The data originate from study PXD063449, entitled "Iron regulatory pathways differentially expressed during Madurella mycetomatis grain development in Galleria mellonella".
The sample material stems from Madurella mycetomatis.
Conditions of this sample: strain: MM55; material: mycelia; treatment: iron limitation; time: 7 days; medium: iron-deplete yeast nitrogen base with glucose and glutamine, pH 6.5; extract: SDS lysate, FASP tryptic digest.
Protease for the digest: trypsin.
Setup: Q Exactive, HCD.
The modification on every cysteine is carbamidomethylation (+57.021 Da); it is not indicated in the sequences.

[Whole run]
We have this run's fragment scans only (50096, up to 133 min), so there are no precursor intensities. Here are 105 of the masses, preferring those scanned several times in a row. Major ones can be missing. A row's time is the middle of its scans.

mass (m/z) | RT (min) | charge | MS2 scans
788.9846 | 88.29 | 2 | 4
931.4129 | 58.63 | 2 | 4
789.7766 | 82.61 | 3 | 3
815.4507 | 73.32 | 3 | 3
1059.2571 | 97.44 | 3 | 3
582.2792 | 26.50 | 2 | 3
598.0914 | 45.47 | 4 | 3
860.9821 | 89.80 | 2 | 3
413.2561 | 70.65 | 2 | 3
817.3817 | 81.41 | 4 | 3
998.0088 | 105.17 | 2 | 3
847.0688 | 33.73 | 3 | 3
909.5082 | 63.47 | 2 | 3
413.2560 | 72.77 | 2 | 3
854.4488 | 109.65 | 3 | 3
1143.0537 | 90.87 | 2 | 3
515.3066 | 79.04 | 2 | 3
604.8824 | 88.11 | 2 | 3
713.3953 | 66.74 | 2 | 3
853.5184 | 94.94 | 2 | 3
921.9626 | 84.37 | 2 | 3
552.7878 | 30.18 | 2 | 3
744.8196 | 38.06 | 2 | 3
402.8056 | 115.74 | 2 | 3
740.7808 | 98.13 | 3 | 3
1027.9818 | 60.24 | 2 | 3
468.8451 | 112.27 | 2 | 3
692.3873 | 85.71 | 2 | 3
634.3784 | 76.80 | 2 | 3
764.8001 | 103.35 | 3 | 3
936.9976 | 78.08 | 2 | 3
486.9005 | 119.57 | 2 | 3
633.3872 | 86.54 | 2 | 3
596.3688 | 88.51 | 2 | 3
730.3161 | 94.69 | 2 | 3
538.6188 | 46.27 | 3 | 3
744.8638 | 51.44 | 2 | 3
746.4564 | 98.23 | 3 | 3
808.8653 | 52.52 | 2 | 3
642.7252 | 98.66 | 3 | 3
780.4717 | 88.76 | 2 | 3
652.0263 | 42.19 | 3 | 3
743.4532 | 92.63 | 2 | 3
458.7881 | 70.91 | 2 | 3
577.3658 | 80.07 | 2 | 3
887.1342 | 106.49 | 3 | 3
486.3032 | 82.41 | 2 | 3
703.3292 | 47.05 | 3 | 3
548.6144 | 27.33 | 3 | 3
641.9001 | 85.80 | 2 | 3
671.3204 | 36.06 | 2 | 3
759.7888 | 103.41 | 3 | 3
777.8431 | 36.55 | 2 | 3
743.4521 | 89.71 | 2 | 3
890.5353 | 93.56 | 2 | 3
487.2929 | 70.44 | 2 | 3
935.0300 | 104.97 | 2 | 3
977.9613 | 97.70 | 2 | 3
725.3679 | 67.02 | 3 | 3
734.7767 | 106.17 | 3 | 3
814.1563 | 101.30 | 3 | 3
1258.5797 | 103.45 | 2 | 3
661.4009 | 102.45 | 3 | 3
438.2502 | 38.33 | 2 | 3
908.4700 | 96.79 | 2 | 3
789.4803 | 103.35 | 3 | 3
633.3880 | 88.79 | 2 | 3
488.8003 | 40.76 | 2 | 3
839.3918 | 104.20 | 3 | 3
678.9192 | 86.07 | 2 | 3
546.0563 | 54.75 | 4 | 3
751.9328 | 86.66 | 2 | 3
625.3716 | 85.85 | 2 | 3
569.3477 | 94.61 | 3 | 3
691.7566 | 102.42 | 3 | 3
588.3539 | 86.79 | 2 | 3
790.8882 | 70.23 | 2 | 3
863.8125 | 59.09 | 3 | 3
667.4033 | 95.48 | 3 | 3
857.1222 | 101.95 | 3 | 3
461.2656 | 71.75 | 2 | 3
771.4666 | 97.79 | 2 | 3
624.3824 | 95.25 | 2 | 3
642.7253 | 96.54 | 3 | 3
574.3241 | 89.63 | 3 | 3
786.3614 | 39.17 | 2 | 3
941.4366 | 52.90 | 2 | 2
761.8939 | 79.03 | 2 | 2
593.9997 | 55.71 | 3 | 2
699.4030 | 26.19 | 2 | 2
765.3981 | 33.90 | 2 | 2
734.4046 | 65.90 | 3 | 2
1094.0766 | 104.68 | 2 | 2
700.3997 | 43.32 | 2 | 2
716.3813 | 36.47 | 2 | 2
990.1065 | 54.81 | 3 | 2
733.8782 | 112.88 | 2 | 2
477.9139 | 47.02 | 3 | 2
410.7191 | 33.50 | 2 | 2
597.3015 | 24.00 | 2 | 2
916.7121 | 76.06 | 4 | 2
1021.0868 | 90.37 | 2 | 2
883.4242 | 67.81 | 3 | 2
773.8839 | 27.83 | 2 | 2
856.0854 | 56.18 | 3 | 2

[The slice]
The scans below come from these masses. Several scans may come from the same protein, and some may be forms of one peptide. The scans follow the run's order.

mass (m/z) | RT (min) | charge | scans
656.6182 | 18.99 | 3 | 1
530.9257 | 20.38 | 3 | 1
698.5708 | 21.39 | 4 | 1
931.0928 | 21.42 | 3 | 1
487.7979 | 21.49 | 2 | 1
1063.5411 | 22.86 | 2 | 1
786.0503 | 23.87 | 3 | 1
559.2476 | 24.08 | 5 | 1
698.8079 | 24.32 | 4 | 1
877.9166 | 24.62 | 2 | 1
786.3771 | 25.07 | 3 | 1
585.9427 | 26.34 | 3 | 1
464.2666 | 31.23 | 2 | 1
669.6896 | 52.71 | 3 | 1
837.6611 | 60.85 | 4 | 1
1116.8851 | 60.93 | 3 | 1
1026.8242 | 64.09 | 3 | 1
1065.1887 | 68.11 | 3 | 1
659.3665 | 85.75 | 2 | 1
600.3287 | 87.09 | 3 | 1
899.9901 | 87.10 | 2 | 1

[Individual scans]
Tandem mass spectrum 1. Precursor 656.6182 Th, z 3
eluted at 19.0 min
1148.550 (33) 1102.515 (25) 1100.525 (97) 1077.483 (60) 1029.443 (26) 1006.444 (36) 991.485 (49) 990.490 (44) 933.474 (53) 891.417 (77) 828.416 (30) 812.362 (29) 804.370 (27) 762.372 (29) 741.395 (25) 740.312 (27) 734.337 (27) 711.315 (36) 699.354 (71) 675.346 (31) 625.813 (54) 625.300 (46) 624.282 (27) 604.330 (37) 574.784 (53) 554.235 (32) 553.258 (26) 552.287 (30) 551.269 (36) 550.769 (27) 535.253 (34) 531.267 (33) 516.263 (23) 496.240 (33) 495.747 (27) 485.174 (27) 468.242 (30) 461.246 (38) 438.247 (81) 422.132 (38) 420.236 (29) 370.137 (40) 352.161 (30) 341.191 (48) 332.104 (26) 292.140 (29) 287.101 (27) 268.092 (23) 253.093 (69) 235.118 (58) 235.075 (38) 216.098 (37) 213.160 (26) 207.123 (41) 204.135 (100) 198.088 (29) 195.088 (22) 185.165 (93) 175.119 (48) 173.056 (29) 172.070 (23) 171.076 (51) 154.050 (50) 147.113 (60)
Annotation:
m/z 147.11: y1
m/z 204.14: y2
m/z 341.19: y3
m/z 438.25: y4
m/z 552.29: y5
m/z 699.35: y6
m/z 933.47: y8
m/z 990.49: y9
m/z 495.75: y9²⁺
m/z 531.27: y10²⁺
m/z 1148.55: y11
m/z 574.78: y11²⁺
m/z 625.30: y12²⁺
m/z 173.06: b2
m/z 287.10: b3
m/z 420.24: y4-H2O
m/z 535.25: y5-NH3
m/z 370.14: b4-H2O
m/z 198.09: internal SAG-H2O
m/z 216.10: internal SAG
m/z 292.14: internal GPH
m/z 332.10: internal NGC
Peptide call: GDNTNGCTSAGPHFNPHGK
Match probability: 0.99

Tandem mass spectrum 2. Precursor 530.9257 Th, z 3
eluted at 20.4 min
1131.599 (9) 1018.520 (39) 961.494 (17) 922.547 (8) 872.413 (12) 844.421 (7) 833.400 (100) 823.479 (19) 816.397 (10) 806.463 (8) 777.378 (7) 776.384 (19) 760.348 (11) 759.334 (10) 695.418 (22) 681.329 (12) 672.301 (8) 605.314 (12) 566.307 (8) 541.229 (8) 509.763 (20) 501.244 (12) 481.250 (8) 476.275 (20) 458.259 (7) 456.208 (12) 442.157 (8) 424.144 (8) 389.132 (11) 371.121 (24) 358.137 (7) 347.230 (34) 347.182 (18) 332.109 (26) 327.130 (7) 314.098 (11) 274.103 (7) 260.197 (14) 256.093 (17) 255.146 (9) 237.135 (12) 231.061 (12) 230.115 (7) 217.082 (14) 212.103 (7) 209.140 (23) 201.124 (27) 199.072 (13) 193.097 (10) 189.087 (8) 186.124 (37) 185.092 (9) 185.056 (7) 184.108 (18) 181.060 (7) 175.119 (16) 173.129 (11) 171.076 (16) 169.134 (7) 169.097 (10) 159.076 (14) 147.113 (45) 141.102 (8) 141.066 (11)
Annotation:
m/z 147.11: y1
m/z 260.20: y2
m/z 347.23: y3
m/z 476.28: y4
m/z 605.31: y5
m/z 776.38: y7
m/z 833.40: y8
m/z 961.49: y9
m/z 481.25: y9²⁺
m/z 1018.52: y10
m/z 509.76: y10²⁺
m/z 1131.60: y11
m/z 566.31: y11²⁺
m/z 681.33: y13²⁺
m/z 230.12: b3
m/z 872.41: b10
m/z 458.26: y4-H2O
m/z 501.24: y10-NH3²⁺
m/z 212.10: b3-H2O
m/z 327.13: b4-H2O
m/z 442.16: b5-H2O
m/z 844.42: a10
m/z 141.07: internal GT-H2O
m/z 159.08: internal GT
m/z 173.13: internal SL-CO
m/z 186.12: internal GK
m/z 189.09: internal TD-CO
m/z 199.07: internal TD-H2O
m/z 201.12: internal SL
m/z 217.08: internal TD
m/z 231.06: internal DD
m/z 256.09: internal GTD-H2O
m/z 274.10: internal GTD
m/z 314.10: internal TDD-H2O
m/z 332.11: internal TDD
m/z 358.14: internal GGNE
m/z 389.13: internal GTDD
Peptide call: AGTDDLGKGGNEESLK
Match probability: 0.99

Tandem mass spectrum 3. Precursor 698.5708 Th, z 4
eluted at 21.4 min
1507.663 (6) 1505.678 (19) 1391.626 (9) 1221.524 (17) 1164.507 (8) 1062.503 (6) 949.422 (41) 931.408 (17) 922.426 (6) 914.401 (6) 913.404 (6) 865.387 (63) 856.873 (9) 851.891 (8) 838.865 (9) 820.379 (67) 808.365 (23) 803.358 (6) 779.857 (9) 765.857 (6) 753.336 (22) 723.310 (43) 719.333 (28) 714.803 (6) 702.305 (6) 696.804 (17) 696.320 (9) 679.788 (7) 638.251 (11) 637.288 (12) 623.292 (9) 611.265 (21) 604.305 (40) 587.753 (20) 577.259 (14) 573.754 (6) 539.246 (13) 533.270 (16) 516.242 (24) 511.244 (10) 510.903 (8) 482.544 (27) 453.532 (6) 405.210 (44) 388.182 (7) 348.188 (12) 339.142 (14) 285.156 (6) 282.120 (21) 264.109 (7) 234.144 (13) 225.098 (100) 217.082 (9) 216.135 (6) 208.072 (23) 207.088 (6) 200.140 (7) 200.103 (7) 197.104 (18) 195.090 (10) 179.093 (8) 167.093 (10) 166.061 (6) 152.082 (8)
Annotation:
m/z 234.14: y2
m/z 348.19: y3
m/z 405.21: y4
m/z 533.27: y5
m/z 604.31: y6
m/z 719.33: y7
m/z 820.38: y8
m/z 949.42: y9
m/z 1062.50: y10
m/z 225.10: b2
m/z 282.12: b3
m/z 339.14: b4
m/z 638.25: b7
m/z 587.75: b11²⁺
m/z 637.29: b12²⁺
m/z 723.31: b14²⁺
m/z 482.54: b14³⁺
m/z 779.86: b15²⁺
m/z 808.37: b16²⁺
m/z 539.25: b16³⁺
m/z 865.39: b17²⁺
m/z 577.26: b17³⁺
m/z 216.14: y2-H2O
m/z 388.18: y4-NH3
m/z 516.24: y5-NH3
m/z 702.31: y7-NH3
m/z 803.36: y8-NH3
m/z 931.41: y9-H2O
m/z 207.09: b2-H2O
m/z 264.11: b3-H2O
m/z 714.80: b14-NH3²⁺
m/z 856.87: b17-NH3²⁺
m/z 197.10: a2
m/z 167.09: internal HG-CO
m/z 195.09: internal HG
m/z 200.10: internal AQ
m/z 217.08: internal TD
m/z 285.16: internal LGN
Peptide call: SHGGPSDENRHVGDLGNIETDAQGNSK
Match probability: 0.99

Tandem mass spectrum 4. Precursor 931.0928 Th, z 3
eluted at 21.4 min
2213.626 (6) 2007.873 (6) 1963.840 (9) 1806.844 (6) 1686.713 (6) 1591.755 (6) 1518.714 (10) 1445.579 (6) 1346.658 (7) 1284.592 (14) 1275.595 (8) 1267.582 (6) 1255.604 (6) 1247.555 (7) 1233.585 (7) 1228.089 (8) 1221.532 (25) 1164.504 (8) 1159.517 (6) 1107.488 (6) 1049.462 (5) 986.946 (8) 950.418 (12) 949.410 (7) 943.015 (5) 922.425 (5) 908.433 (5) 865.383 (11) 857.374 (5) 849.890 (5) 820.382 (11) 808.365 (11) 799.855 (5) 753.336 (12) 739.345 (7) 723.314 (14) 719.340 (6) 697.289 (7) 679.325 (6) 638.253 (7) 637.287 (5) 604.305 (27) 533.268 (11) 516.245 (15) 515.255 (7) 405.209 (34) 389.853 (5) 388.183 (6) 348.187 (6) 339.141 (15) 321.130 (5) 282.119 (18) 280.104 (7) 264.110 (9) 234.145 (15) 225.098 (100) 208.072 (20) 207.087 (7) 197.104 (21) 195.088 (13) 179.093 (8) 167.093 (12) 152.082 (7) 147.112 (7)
Same neutral mass as scan 3, at another charge and at about the same time. Shared peaks include scan 3's b17²⁺, y2, y3, y4, y5, y6, y7 and y8.
Annotation:
m/z 147.11: y1
m/z 234.15: y2
m/z 348.19: y3
m/z 405.21: y4
m/z 533.27: y5
m/z 604.31: y6
m/z 719.34: y7
m/z 820.38: y8
m/z 1233.59: y12
m/z 1346.66: y13
m/z 1518.71: y15
m/z 225.10: b2
m/z 282.12: b3
m/z 339.14: b4
m/z 638.25: b7
m/z 637.29: b12²⁺
m/z 723.31: b14²⁺
m/z 808.37: b16²⁺
m/z 865.38: b17²⁺
m/z 388.18: y4-NH3
m/z 515.26: y5-H2O
m/z 516.25: y5-NH3
m/z 1159.52: y11-NH3
m/z 207.09: b2-H2O
m/z 264.11: b3-H2O
m/z 321.13: b4-H2O
m/z 799.86: b16-NH3²⁺
m/z 197.10: a2
m/z 167.09: internal HG-CO
m/z 195.09: internal HG
Peptide call: SHGGPSDENRHVGDLGNIETDAQGNSK
Match probability: 0.99

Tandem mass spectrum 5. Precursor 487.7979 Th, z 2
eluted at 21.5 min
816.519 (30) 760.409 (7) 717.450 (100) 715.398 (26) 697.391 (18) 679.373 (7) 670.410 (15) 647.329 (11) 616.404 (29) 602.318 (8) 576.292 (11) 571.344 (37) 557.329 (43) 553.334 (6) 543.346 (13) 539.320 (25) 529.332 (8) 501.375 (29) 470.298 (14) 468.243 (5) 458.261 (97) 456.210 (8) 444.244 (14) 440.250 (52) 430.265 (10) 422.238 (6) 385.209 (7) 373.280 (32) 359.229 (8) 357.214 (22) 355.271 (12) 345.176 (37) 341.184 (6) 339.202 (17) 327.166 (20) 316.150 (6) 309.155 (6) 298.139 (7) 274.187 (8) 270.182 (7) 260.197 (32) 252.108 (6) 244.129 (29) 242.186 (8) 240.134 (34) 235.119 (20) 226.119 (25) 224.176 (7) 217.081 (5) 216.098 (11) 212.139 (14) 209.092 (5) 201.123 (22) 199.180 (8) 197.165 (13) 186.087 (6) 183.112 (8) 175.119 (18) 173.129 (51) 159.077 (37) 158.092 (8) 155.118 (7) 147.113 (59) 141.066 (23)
Annotation:
m/z 147.11: y1
m/z 260.20: y2
m/z 373.28: y3
m/z 501.38: y4
m/z 616.40: y5
m/z 717.45: y6
m/z 359.23: y6²⁺
m/z 816.52: y7
m/z 159.08: b2
m/z 602.32: b6
m/z 715.40: b7
m/z 242.19: y2-H2O
m/z 355.27: y3-H2O
m/z 141.07: b2-H2O
m/z 240.13: b3-H2O
m/z 341.18: b4-H2O
m/z 456.21: b5-H2O
m/z 697.39: b7-H2O
m/z 298.14: internal VTD-H2O
m/z 316.15: internal VTD
m/z 327.17: internal TDK-H2O
m/z 345.18: internal TDK
m/z 357.21: internal DKL
m/z 444.24: internal VTDK
m/z 458.26: internal TDKL
m/z 470.30: internal DKLI
Peptide call: GTVTDKLIK
Match probability: 0.99

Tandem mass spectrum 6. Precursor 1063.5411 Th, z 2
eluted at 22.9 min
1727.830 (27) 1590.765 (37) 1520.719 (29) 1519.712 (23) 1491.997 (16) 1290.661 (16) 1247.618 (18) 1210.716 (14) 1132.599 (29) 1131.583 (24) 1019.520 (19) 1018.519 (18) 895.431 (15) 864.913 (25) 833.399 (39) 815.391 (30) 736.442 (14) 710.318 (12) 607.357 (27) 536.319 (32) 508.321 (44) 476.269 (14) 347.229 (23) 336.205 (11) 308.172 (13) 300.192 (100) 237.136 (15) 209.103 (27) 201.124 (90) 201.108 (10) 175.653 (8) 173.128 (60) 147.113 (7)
Against scan 2, this peptide measures about 535.31 Da heavier. Recurring here: that scan's y1, y3, y4, y8 and y10.
Annotation:
m/z 147.11: y1
m/z 347.23: y3
m/z 476.27: y4
m/z 833.40: y8
m/z 1018.52: y10
m/z 1519.71: y15
m/z 1590.77: y16
m/z 1727.83: y17
m/z 201.12: b2
m/z 300.19: b3
m/z 536.32: b5
m/z 607.36: b6
m/z 815.39: y8-H2O
m/z 173.13: a2
m/z 508.32: a5
m/z 209.10: internal HA
m/z 237.14: internal VH
m/z 308.17: internal VHA
m/z 336.21: internal VVH
m/z 1019.52: y10 iso1
m/z 1520.72: y15 iso1
Peptide call: TVVVHAGTDDLGKGGNEESLK
Match probability: 0.99

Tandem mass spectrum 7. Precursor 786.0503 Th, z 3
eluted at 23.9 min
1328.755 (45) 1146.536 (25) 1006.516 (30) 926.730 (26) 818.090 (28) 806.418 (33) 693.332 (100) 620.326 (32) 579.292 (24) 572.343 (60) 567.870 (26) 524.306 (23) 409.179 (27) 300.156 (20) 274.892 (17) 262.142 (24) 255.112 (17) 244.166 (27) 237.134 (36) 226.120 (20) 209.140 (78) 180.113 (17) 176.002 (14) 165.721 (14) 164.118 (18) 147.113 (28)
Annotation:
m/z 147.11: y1
m/z 262.14: y2
m/z 620.33: y6
m/z 1006.52: y10
m/z 237.13: b2
m/z 409.18: b4
m/z 579.29: b6
m/z 693.33: b7
m/z 806.42: b8
m/z 209.14: a2
Peptide call: HVGDLGNIETDAQGNSKGTVTDK
Match probability: 0.90

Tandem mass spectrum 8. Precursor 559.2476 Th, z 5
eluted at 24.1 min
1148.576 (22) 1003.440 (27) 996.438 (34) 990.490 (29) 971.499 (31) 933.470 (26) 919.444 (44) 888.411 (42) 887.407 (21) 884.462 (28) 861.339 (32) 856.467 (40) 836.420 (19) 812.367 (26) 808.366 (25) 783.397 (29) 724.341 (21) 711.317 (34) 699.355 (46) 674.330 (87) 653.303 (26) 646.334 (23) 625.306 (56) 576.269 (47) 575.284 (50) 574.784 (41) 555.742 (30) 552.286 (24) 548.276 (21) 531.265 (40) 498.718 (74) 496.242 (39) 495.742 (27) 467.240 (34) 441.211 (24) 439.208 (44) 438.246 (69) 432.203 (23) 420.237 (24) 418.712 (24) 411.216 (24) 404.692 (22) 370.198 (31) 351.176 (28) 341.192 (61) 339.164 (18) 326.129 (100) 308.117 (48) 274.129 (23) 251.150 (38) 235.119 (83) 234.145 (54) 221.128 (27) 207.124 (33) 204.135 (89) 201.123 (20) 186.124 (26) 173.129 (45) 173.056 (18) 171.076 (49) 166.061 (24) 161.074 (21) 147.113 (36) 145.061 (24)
Relative to scan 1, the neutral mass is about 824.37 Da heavier. Shared peaks include that scan's y5, y6, y8, y9, y9²⁺, y10²⁺, y11²⁺ and y12²⁺.
Annotation:
m/z 147.11: y1
m/z 204.14: y2
m/z 341.19: y3
m/z 438.25: y4
m/z 552.29: y5
m/z 699.36: y6
m/z 836.42: y7
m/z 418.71: y7²⁺
m/z 933.47: y8
m/z 467.24: y8²⁺
m/z 990.49: y9
m/z 495.74: y9²⁺
m/z 531.27: y10²⁺
m/z 1148.58: y11
m/z 574.78: y11²⁺
m/z 625.31: y12²⁺
m/z 326.13: b3
m/z 439.21: b4
m/z 576.27: b5
m/z 339.16: b6²⁺
m/z 441.21: b8²⁺
m/z 996.44: b9
m/z 498.72: b9²⁺
m/z 555.74: b10²⁺
m/z 186.12: y2-H2O
m/z 420.24: y4-H2O
m/z 308.12: b3-H2O
m/z 432.20: b8-H2O²⁺
m/z 161.07: a2
m/z 411.22: a4
m/z 548.28: a5
m/z 145.06: internal GD-CO
m/z 173.06: internal GD
m/z 207.12: internal PH-CO
m/z 235.12: internal PH
m/z 251.15: internal HI
m/z 575.28: y11²⁺ iso1
Peptide call: GMHIHTFGDNTN[Deamidated]GCTSAGPHFNPHGK
Match probability: 0.85

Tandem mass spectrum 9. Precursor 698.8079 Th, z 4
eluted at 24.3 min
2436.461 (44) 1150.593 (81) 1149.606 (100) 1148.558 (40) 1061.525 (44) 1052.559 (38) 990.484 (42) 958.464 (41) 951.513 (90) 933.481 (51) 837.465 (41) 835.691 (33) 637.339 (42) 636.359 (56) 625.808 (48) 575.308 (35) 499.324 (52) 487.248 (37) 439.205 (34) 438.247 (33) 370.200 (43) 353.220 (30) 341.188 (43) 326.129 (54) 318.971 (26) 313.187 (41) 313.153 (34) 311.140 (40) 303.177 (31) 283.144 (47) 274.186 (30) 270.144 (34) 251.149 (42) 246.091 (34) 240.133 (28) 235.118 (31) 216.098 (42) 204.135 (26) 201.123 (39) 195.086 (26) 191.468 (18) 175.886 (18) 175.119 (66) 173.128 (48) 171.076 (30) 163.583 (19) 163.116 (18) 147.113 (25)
Same neutral mass as scan 8, in a different charge state and at about the same time. Recurring here: that scan's b4, y1, y2, y3, y4, y8, y9 and y11.
Annotation:
m/z 147.11: y1
m/z 204.14: y2
m/z 341.19: y3
m/z 438.25: y4
m/z 933.48: y8
m/z 990.48: y9
m/z 1061.53: y10
m/z 1148.56: y11
m/z 326.13: b3
m/z 439.21: b4
m/z 216.10: internal SAG
m/z 313.15: internal SAGP
Peptide call: GMHIHTFGDNTN[Deamidated]GCTSAGPHFNPHGK
Match probability: 0.70
Competing matches: GMHIHTFGDN[Deamidated]TNGCTSAGPHFNPHGK (confidence 0.15)

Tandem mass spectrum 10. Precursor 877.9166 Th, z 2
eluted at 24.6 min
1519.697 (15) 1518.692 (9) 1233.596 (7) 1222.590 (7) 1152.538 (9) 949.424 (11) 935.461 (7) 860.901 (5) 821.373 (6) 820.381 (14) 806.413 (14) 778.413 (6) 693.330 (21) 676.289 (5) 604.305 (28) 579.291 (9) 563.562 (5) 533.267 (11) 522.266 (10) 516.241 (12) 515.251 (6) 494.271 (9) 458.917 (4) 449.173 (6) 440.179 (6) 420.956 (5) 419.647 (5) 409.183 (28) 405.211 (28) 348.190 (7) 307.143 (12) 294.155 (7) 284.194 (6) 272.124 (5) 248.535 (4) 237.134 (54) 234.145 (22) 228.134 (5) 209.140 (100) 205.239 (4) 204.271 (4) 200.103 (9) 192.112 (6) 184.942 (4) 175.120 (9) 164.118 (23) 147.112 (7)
Against scan 7, the neutral mass is about 601.31 Da lighter. Shared peaks include that scan's b2, b4, b6, b7, b8 and y1. Shifted by that mass: scan 7's y10 to 405.21 (y4 here).
Annotation:
m/z 147.11: y1
m/z 234.15: y2
m/z 348.19: y3
m/z 405.21: y4
m/z 533.27: y5
m/z 604.31: y6
m/z 820.38: y8
m/z 949.42: y9
m/z 1518.69: y15
m/z 237.13: b2
m/z 294.16: b3
m/z 409.18: b4
m/z 522.27: b5
m/z 579.29: b6
m/z 693.33: b7
m/z 806.41: b8
m/z 935.46: b9
m/z 1222.59: b12
m/z 515.25: y5-H2O
m/z 516.24: y5-NH3
m/z 209.14: a2
m/z 494.27: a5
m/z 200.10: internal AQ
m/z 228.13: internal NI
m/z 272.12: internal VGD
m/z 1519.70: y15 iso1
Peptide call: HVGDLGNIETDAQGNSK
Match probability: 0.99

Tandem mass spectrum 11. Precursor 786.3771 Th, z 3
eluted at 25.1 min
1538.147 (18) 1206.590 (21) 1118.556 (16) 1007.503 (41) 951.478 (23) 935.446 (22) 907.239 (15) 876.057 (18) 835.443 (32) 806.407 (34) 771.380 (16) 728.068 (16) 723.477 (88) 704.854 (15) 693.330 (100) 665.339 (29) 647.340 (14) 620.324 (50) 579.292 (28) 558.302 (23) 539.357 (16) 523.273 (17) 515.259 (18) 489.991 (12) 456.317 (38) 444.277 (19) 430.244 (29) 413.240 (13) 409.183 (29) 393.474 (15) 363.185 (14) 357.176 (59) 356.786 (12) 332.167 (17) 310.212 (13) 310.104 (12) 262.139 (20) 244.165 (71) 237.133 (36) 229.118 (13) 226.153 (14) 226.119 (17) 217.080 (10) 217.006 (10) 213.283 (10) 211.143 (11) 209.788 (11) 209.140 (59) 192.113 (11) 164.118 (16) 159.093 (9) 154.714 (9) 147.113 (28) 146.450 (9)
Compared with scan 7, the neutral mass is about 0.98 Da heavier. Recurring here: scan 7's b2, b4, b6, b7, b8, y1, y2 and y6. Moved by the same mass: scan 7's y10 to 1007.50.
Annotation:
m/z 147.11: y1
m/z 262.14: y2
m/z 363.19: y3
m/z 620.32: y6
m/z 835.44: y8
m/z 1007.50: y10
m/z 1206.59: y12
m/z 237.13: b2
m/z 409.18: b4
m/z 579.29: b6
m/z 693.33: b7
m/z 806.41: b8
m/z 935.45: b9
m/z 209.14: a2
m/z 665.34: a7
m/z 357.18: internal NIE
Peptide call: HVGDLGNIETDAQGN[Deamidated]SKGTVTDK
Match probability: 0.90

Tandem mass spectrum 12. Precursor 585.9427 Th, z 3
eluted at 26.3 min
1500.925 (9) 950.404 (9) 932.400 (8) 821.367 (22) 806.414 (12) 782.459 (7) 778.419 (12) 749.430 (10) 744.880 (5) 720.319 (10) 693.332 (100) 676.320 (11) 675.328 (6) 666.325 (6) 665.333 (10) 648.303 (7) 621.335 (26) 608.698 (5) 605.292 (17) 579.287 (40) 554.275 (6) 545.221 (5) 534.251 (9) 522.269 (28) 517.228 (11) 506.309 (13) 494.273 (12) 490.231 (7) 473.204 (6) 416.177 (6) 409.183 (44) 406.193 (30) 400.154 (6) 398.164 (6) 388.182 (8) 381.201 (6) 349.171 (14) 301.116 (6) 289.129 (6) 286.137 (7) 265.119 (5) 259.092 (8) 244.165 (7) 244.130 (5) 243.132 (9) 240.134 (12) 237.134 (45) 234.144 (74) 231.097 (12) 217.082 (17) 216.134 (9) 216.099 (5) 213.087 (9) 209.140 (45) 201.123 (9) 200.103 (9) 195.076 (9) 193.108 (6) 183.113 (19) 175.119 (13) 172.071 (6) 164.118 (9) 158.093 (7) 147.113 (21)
Compared with scan 10, this peptide measures about 0.99 Da heavier. The peaks in common include scan 10's b2, b4, b5, b6, b7, b8, y1 and y2. Moved by the same mass: that scan's y3 to 349.17, y4 to 406.19, y5 to 534.25, y6 to 605.29, y8 to 821.37.
Annotation:
m/z 147.11: y1
m/z 234.14: y2
m/z 349.17: y3
m/z 406.19: y4
m/z 534.25: y5
m/z 605.29: y6
m/z 720.32: y7
m/z 821.37: y8
m/z 950.40: y9
m/z 237.13: b2
m/z 409.18: b4
m/z 522.27: b5
m/z 579.29: b6
m/z 693.33: b7
m/z 806.41: b8
m/z 216.13: y2-H2O
m/z 388.18: y4-H2O
m/z 517.23: y5-NH3
m/z 932.40: y9-H2O
m/z 209.14: a2
m/z 494.27: a5
m/z 665.33: a7
m/z 778.42: a8
m/z 172.07: internal GN
m/z 200.10: internal AQ
m/z 213.09: internal ET-H2O
m/z 217.08: internal TD
m/z 231.10: internal ET
m/z 243.13: internal IE
m/z 286.14: internal GDL
m/z 301.12: internal QGN[Deamidated]
m/z 416.18: internal TDAQ
Peptide call: HVGDLGNIETDAQGN[Deamidated]SK
Match probability: 0.99

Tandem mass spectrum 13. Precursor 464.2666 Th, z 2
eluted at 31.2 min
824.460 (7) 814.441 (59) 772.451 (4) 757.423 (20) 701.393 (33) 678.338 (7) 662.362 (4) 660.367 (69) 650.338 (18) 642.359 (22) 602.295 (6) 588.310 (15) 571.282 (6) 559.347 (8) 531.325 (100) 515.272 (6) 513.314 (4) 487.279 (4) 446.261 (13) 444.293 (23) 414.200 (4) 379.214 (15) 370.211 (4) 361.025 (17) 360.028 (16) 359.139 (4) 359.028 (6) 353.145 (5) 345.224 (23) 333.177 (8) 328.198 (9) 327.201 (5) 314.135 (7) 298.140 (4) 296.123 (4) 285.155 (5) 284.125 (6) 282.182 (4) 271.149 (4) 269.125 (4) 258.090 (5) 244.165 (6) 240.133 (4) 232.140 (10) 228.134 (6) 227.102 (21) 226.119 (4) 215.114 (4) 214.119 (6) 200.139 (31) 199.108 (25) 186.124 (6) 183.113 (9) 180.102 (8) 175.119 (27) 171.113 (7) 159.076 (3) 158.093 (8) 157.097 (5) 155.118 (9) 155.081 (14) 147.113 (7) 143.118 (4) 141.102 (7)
Annotation:
m/z 175.12: y1
m/z 232.14: y2
m/z 345.22: y3
m/z 444.29: y4
m/z 531.33: y5
m/z 660.37: y6
m/z 757.42: y7
m/z 379.21: y7²⁺
m/z 814.44: y8
m/z 171.11: b2
m/z 158.09: y1-NH3
m/z 215.11: y2-NH3
m/z 328.20: y3-NH3
m/z 513.31: y5-H2O
m/z 642.36: y6-H2O
m/z 370.21: y7-H2O²⁺
m/z 143.12: a2
m/z 155.08: internal GP
m/z 199.11: internal PE-CO
m/z 227.10: internal PE
m/z 284.13: internal GPE
m/z 296.12: internal PES-H2O
m/z 314.14: internal PES
Peptide call: IGPESVIGR
Match probability: 0.99

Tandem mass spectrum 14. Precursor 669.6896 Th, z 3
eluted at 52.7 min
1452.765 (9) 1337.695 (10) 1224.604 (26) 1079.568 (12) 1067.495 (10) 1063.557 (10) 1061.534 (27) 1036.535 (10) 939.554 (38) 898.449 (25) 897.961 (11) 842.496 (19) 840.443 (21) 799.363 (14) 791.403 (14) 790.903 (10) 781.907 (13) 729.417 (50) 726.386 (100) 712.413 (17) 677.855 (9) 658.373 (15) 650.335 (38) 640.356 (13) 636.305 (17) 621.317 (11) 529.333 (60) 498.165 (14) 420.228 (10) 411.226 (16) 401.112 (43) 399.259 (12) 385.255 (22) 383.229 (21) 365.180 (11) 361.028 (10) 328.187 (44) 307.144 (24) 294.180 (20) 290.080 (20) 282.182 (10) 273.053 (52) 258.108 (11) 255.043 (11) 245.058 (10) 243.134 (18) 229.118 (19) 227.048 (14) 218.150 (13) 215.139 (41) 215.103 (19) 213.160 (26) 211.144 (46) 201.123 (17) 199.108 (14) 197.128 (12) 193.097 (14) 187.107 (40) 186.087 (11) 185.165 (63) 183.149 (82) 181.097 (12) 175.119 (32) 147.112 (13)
Annotation:
m/z 175.12: y1
m/z 385.26: y3
m/z 621.32: y10²⁺
m/z 677.86: y11²⁺
m/z 726.39: y12²⁺
m/z 790.90: y13²⁺
m/z 840.44: y14²⁺
m/z 897.96: y15²⁺
m/z 213.16: b2
m/z 328.19: b3
m/z 712.41: y6-NH3
m/z 1061.53: y9-NH3
m/z 1224.60: y10-NH3
m/z 1337.70: y11-NH3
m/z 781.91: y13-H2O²⁺
m/z 185.17: a2
m/z 791.40: y13²⁺ iso1
Peptide call: VLDVEPLYGYESTRPLR
Match probability: 0.99

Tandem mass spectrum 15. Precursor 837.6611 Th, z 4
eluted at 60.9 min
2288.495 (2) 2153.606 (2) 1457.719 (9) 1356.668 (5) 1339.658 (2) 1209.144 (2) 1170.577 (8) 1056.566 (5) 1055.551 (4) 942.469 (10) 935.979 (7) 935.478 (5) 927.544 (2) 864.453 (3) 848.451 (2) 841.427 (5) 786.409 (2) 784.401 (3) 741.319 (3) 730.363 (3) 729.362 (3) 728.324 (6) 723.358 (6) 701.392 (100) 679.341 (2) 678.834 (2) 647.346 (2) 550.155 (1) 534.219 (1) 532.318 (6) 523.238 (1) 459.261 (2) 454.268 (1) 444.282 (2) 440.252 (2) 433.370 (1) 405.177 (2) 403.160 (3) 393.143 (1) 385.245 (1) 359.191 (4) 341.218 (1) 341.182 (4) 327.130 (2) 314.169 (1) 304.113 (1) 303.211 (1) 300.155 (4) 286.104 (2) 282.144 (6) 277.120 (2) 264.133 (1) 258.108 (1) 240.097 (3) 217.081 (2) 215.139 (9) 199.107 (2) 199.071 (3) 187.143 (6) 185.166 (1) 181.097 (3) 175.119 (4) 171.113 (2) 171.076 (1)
Annotation:
m/z 175.12: y1
m/z 303.21: y2
m/z 532.32: y5
m/z 647.35: y6
m/z 784.40: y7
m/z 841.43: y8
m/z 942.47: y9
m/z 1055.55: y10
m/z 1170.58: y11
m/z 1356.67: y12
m/z 678.83: y12²⁺
m/z 1457.72: y13
m/z 729.36: y13²⁺
m/z 935.48: y17²⁺
m/z 215.14: b2
m/z 359.19: b4
m/z 1339.66: y12-NH3
m/z 341.18: b4-H2O
m/z 454.27: b5-H2O
m/z 187.14: a2
m/z 282.14: internal PTT-H2O
m/z 286.10: internal SES-H2O
m/z 300.16: internal PTT
m/z 304.11: internal SES
m/z 403.16: internal TWD
m/z 405.18: internal FEQ
m/z 534.22: internal FEQE
m/z 679.34: y12²⁺ iso1
m/z 935.98: y17²⁺ iso1
Peptide call: ITGSIVFEQESESAPTTITWDITGHDASAKR
Match probability: 0.90

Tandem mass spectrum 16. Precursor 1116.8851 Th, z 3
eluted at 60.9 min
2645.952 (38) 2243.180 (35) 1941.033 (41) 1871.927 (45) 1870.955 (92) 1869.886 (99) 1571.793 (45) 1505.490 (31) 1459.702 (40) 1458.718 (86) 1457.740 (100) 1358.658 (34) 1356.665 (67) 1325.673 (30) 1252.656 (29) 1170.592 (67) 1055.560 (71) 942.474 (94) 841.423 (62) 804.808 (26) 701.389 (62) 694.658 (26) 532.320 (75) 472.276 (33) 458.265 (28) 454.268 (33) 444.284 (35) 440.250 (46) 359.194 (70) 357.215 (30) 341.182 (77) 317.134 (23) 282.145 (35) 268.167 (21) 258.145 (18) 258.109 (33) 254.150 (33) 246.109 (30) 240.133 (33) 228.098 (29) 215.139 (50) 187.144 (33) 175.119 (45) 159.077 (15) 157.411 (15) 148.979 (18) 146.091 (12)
Annotation:
m/z 175.12: y1
m/z 532.32: y5
m/z 841.42: y8
m/z 942.47: y9
m/z 1055.56: y10
m/z 1170.59: y11
m/z 1356.67: y12
m/z 215.14: b2
m/z 359.19: b4
m/z 472.28: b5
m/z 254.15: b3-H2O
m/z 341.18: b4-H2O
m/z 454.27: b5-H2O
m/z 187.14: a2
m/z 444.28: a5
m/z 159.08: internal TG
m/z 228.10: internal TGS-H2O
m/z 240.13: internal GSI-H2O
m/z 246.11: internal TGS
m/z 258.11: internal EQ
m/z 258.15: internal GSI
m/z 357.22: internal GSIV
Peptide call: ITGSIVFEQESESAPTTITWDITGHDASAKR isolated at M+1
Match probability: 0.90

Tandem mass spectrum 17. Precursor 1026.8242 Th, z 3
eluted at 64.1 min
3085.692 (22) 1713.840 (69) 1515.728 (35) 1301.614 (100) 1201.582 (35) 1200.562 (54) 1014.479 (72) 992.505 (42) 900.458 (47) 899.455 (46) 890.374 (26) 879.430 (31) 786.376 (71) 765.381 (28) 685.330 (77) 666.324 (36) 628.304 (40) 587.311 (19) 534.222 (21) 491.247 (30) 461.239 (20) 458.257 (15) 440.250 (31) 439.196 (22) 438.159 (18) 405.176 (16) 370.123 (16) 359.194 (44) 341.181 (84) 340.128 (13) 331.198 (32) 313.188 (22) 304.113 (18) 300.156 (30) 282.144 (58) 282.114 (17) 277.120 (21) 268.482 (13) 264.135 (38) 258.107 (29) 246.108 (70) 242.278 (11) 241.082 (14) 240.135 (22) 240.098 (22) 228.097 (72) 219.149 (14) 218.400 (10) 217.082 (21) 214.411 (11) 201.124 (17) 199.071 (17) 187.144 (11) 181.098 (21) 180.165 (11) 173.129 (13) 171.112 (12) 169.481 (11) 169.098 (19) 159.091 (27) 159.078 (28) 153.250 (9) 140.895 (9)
Annotation:
m/z 491.25: y5
m/z 628.30: y6
m/z 685.33: y7
m/z 786.38: y8
m/z 899.46: y9
m/z 1014.48: y10
m/z 1200.56: y11
m/z 1301.61: y12
m/z 1515.73: y14
m/z 1713.84: y16
m/z 159.08: b2
m/z 246.11: b3
m/z 359.19: b4
m/z 458.26: b5
m/z 201.12: y2-NH3
m/z 228.10: b3-H2O
m/z 341.18: b4-H2O
m/z 440.25: b5-H2O
m/z 587.31: b6-H2O
m/z 331.20: a4
m/z 169.10: internal AP
m/z 199.07: internal ES-H2O
m/z 217.08: internal ES
m/z 240.10: internal EQ-H2O
m/z 258.11: internal EQ
m/z 277.12: internal FE
m/z 282.14: internal PTT-H2O
m/z 300.16: internal PTT
m/z 304.11: internal SES
m/z 405.18: internal FEQ
m/z 534.22: internal FEQE
m/z 159.09: immonium W
m/z 900.46: y9 iso1
Peptide call: TGSIVFEQESESAPTTITWDITGHDASAK
Match probability: 0.99

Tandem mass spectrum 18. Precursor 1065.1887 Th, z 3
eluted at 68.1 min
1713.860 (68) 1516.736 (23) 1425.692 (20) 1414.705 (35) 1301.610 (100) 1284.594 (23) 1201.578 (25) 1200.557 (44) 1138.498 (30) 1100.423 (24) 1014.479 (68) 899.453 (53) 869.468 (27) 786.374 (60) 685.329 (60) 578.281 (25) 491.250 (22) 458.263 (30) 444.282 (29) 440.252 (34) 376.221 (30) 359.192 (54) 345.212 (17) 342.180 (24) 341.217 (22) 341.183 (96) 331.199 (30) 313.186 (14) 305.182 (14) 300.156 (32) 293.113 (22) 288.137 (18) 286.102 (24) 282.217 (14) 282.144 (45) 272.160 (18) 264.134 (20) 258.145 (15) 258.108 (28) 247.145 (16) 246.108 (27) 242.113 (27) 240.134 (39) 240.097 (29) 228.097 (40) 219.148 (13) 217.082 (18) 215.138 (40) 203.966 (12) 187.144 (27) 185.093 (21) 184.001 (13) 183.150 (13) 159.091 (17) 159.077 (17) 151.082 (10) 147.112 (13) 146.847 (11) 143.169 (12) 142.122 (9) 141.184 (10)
Annotation:
m/z 147.11: y1
m/z 305.18: y3
m/z 376.22: y4
m/z 491.25: y5
m/z 685.33: y7
m/z 786.37: y8
m/z 899.45: y9
m/z 1014.48: y10
m/z 1200.56: y11
m/z 1301.61: y12
m/z 1414.71: y13
m/z 1713.86: y16
m/z 215.14: b2
m/z 272.16: b3
m/z 359.19: b4
m/z 1284.59: y12-NH3
m/z 341.18: b4-H2O
m/z 187.14: a2
m/z 331.20: a4
m/z 159.08: internal TG
m/z 217.08: internal ES
m/z 219.15: internal VF-CO
m/z 228.10: internal TGS-H2O
m/z 240.10: internal EQ-H2O
m/z 240.13: internal GSI-H2O
m/z 246.11: internal TGS
m/z 247.15: internal VF
m/z 258.11: internal EQ
m/z 258.15: internal GSI
m/z 282.14: internal PTT-H2O
m/z 300.16: internal PTT
m/z 159.09: immonium W
Peptide call: ITGSIVFEQESESAPTTITWDITGHDASAK isolated at M+2
Match probability: 0.95
Competing matches: ITGSVIFEQESESAPTTITWDITGHDASAK isolated at M+2 (confidence 0.05)

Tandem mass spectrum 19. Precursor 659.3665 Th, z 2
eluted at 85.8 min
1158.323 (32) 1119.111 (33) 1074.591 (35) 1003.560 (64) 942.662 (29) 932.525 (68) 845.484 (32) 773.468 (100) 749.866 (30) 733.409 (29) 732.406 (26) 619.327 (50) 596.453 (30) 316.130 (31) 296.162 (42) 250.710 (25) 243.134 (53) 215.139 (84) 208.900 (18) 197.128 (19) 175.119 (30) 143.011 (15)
Annotation:
m/z 175.12: y1
m/z 619.33: y5
m/z 732.41: y6
m/z 845.48: y7
m/z 932.53: y8
m/z 1003.56: y9
m/z 1074.59: y10
m/z 243.13: b2
m/z 296.16: b3-H2O
m/z 215.14: a2
m/z 733.41: y6 iso1
Peptide call: ELAASLLEMIAR isolated at M+1
Match probability: 0.99

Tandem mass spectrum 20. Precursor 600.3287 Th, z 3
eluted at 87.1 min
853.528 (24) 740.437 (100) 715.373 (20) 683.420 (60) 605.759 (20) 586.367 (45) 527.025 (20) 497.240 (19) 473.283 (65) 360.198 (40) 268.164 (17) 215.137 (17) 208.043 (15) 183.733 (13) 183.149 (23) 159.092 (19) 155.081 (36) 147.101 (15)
Annotation:
m/z 360.20: y3
m/z 473.28: y4
m/z 586.37: y5
m/z 683.42: y6
m/z 740.44: y7
m/z 853.53: y8
m/z 155.08: internal GP
m/z 268.16: internal LGP
Peptide call: EAEQVIEFLGPIIGQR
Match probability: 0.90

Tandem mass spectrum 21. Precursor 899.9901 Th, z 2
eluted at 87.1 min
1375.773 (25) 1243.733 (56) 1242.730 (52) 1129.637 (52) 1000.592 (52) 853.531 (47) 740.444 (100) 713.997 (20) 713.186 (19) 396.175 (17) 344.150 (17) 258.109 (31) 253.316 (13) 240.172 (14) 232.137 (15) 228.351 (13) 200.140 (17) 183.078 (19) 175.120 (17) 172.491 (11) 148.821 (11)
Annotation:
m/z 175.12: y1
m/z 740.44: y7
m/z 853.53: y8
m/z 1000.59: y9
m/z 1129.64: y10
m/z 1242.73: y11
m/z 183.08: b2-H2O
m/z 258.11: internal EQ
m/z 1243.73: y11 iso1
Peptide call: EAEQVIEFLGPIIGQR
Match probability: 0.90

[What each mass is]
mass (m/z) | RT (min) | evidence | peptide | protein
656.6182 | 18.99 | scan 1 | GDNTNGCTSAGPHFNPHGK | Superoxide dismutase [Cu-Zn] (A0A175VVE0)
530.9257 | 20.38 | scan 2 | AGTDDLGKGGNEESLK | Superoxide dismutase [Cu-Zn] (A0A175VVE0)
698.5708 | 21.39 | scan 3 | SHGGPSDENRHVGDLGNIETDAQGNSK | Superoxide dismutase [Cu-Zn] (A0A175VVE0)
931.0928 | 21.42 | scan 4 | SHGGPSDENRHVGDLGNIETDAQGNSK | Superoxide dismutase [Cu-Zn] (A0A175VVE0)
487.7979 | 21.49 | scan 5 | GTVTDKLIK | Superoxide dismutase [Cu-Zn] (A0A175VVE0)
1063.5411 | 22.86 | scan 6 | TVVVHAGTDDLGKGGNEESLK | Superoxide dismutase [Cu-Zn] (A0A175VVE0)
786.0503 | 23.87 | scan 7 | HVGDLGNIETDAQGNSKGTVTDK | Superoxide dismutase [Cu-Zn] (A0A175VVE0)
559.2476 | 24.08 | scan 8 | GMHIHTFGDNTN[Deamidated]GCTSAGPHFNPHGK | Superoxide dismutase [Cu-Zn] (A0A175VVE0)
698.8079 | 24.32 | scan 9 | GMHIHTFGDNTN[Deamidated]GCTSAGPHFNPHGK (uncertain) | Superoxide dismutase [Cu-Zn] (A0A175VVE0)
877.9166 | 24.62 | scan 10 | HVGDLGNIETDAQGNSK | Superoxide dismutase [Cu-Zn] (A0A175VVE0)
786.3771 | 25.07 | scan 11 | HVGDLGNIETDAQGN[Deamidated]SKGTVTDK | Superoxide dismutase [Cu-Zn] (A0A175VVE0)
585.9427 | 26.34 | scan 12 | HVGDLGNIETDAQGN[Deamidated]SK | Superoxide dismutase [Cu-Zn] (A0A175VVE0)
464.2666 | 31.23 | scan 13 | IGPESVIGR | Superoxide dismutase [Cu-Zn] (A0A175VVE0)
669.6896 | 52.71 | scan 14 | VLDVEPLYGYESTRPLR | TBP-associated factor 6 (A0A175VWR7)
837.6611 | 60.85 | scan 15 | ITGSIVFEQESESAPTTITWDITGHDASAKR | Superoxide dismutase [Cu-Zn] (A0A175VVE0)
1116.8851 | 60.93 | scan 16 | ITGSIVFEQESESAPTTITWDITGHDASAKR isolated at M+1 | Superoxide dismutase [Cu-Zn] (A0A175VVE0)
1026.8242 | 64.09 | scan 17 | TGSIVFEQESESAPTTITWDITGHDASAK | Superoxide dismutase [Cu-Zn] (A0A175VVE0)
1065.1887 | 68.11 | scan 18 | ITGSIVFEQESESAPTTITWDITGHDASAK isolated at M+2 | Superoxide dismutase [Cu-Zn] (A0A175VVE0)
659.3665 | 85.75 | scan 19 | ELAASLLEMIAR isolated at M+1 | TBP-associated factor 6 (A0A175VWR7)
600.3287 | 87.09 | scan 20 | EAEQVIEFLGPIIGQR | TBP-associated factor 6 (A0A175VWR7)
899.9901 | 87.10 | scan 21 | EAEQVIEFLGPIIGQR | TBP-associated factor 6 (A0A175VWR7)

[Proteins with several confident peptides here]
- Scans 1, 2, 3, 4, 5, 6, 7, 8, 9, 10, 11, 12, 13, 15, 16, 17 and 18: 12 peptides of Superoxide dismutase [Cu-Zn] (MMYC01_207655, A0A175VVE0). These scans cover residues 14-106 and 108-137 of its 152 residues.
- Scans 14, 19, 20 and 21: 3 peptides of TBP-associated factor 6 (MMYC01_207802, A0A175VWR7). These scans cover residues 73-89, 310-321 and 431-446 of its 466 residues.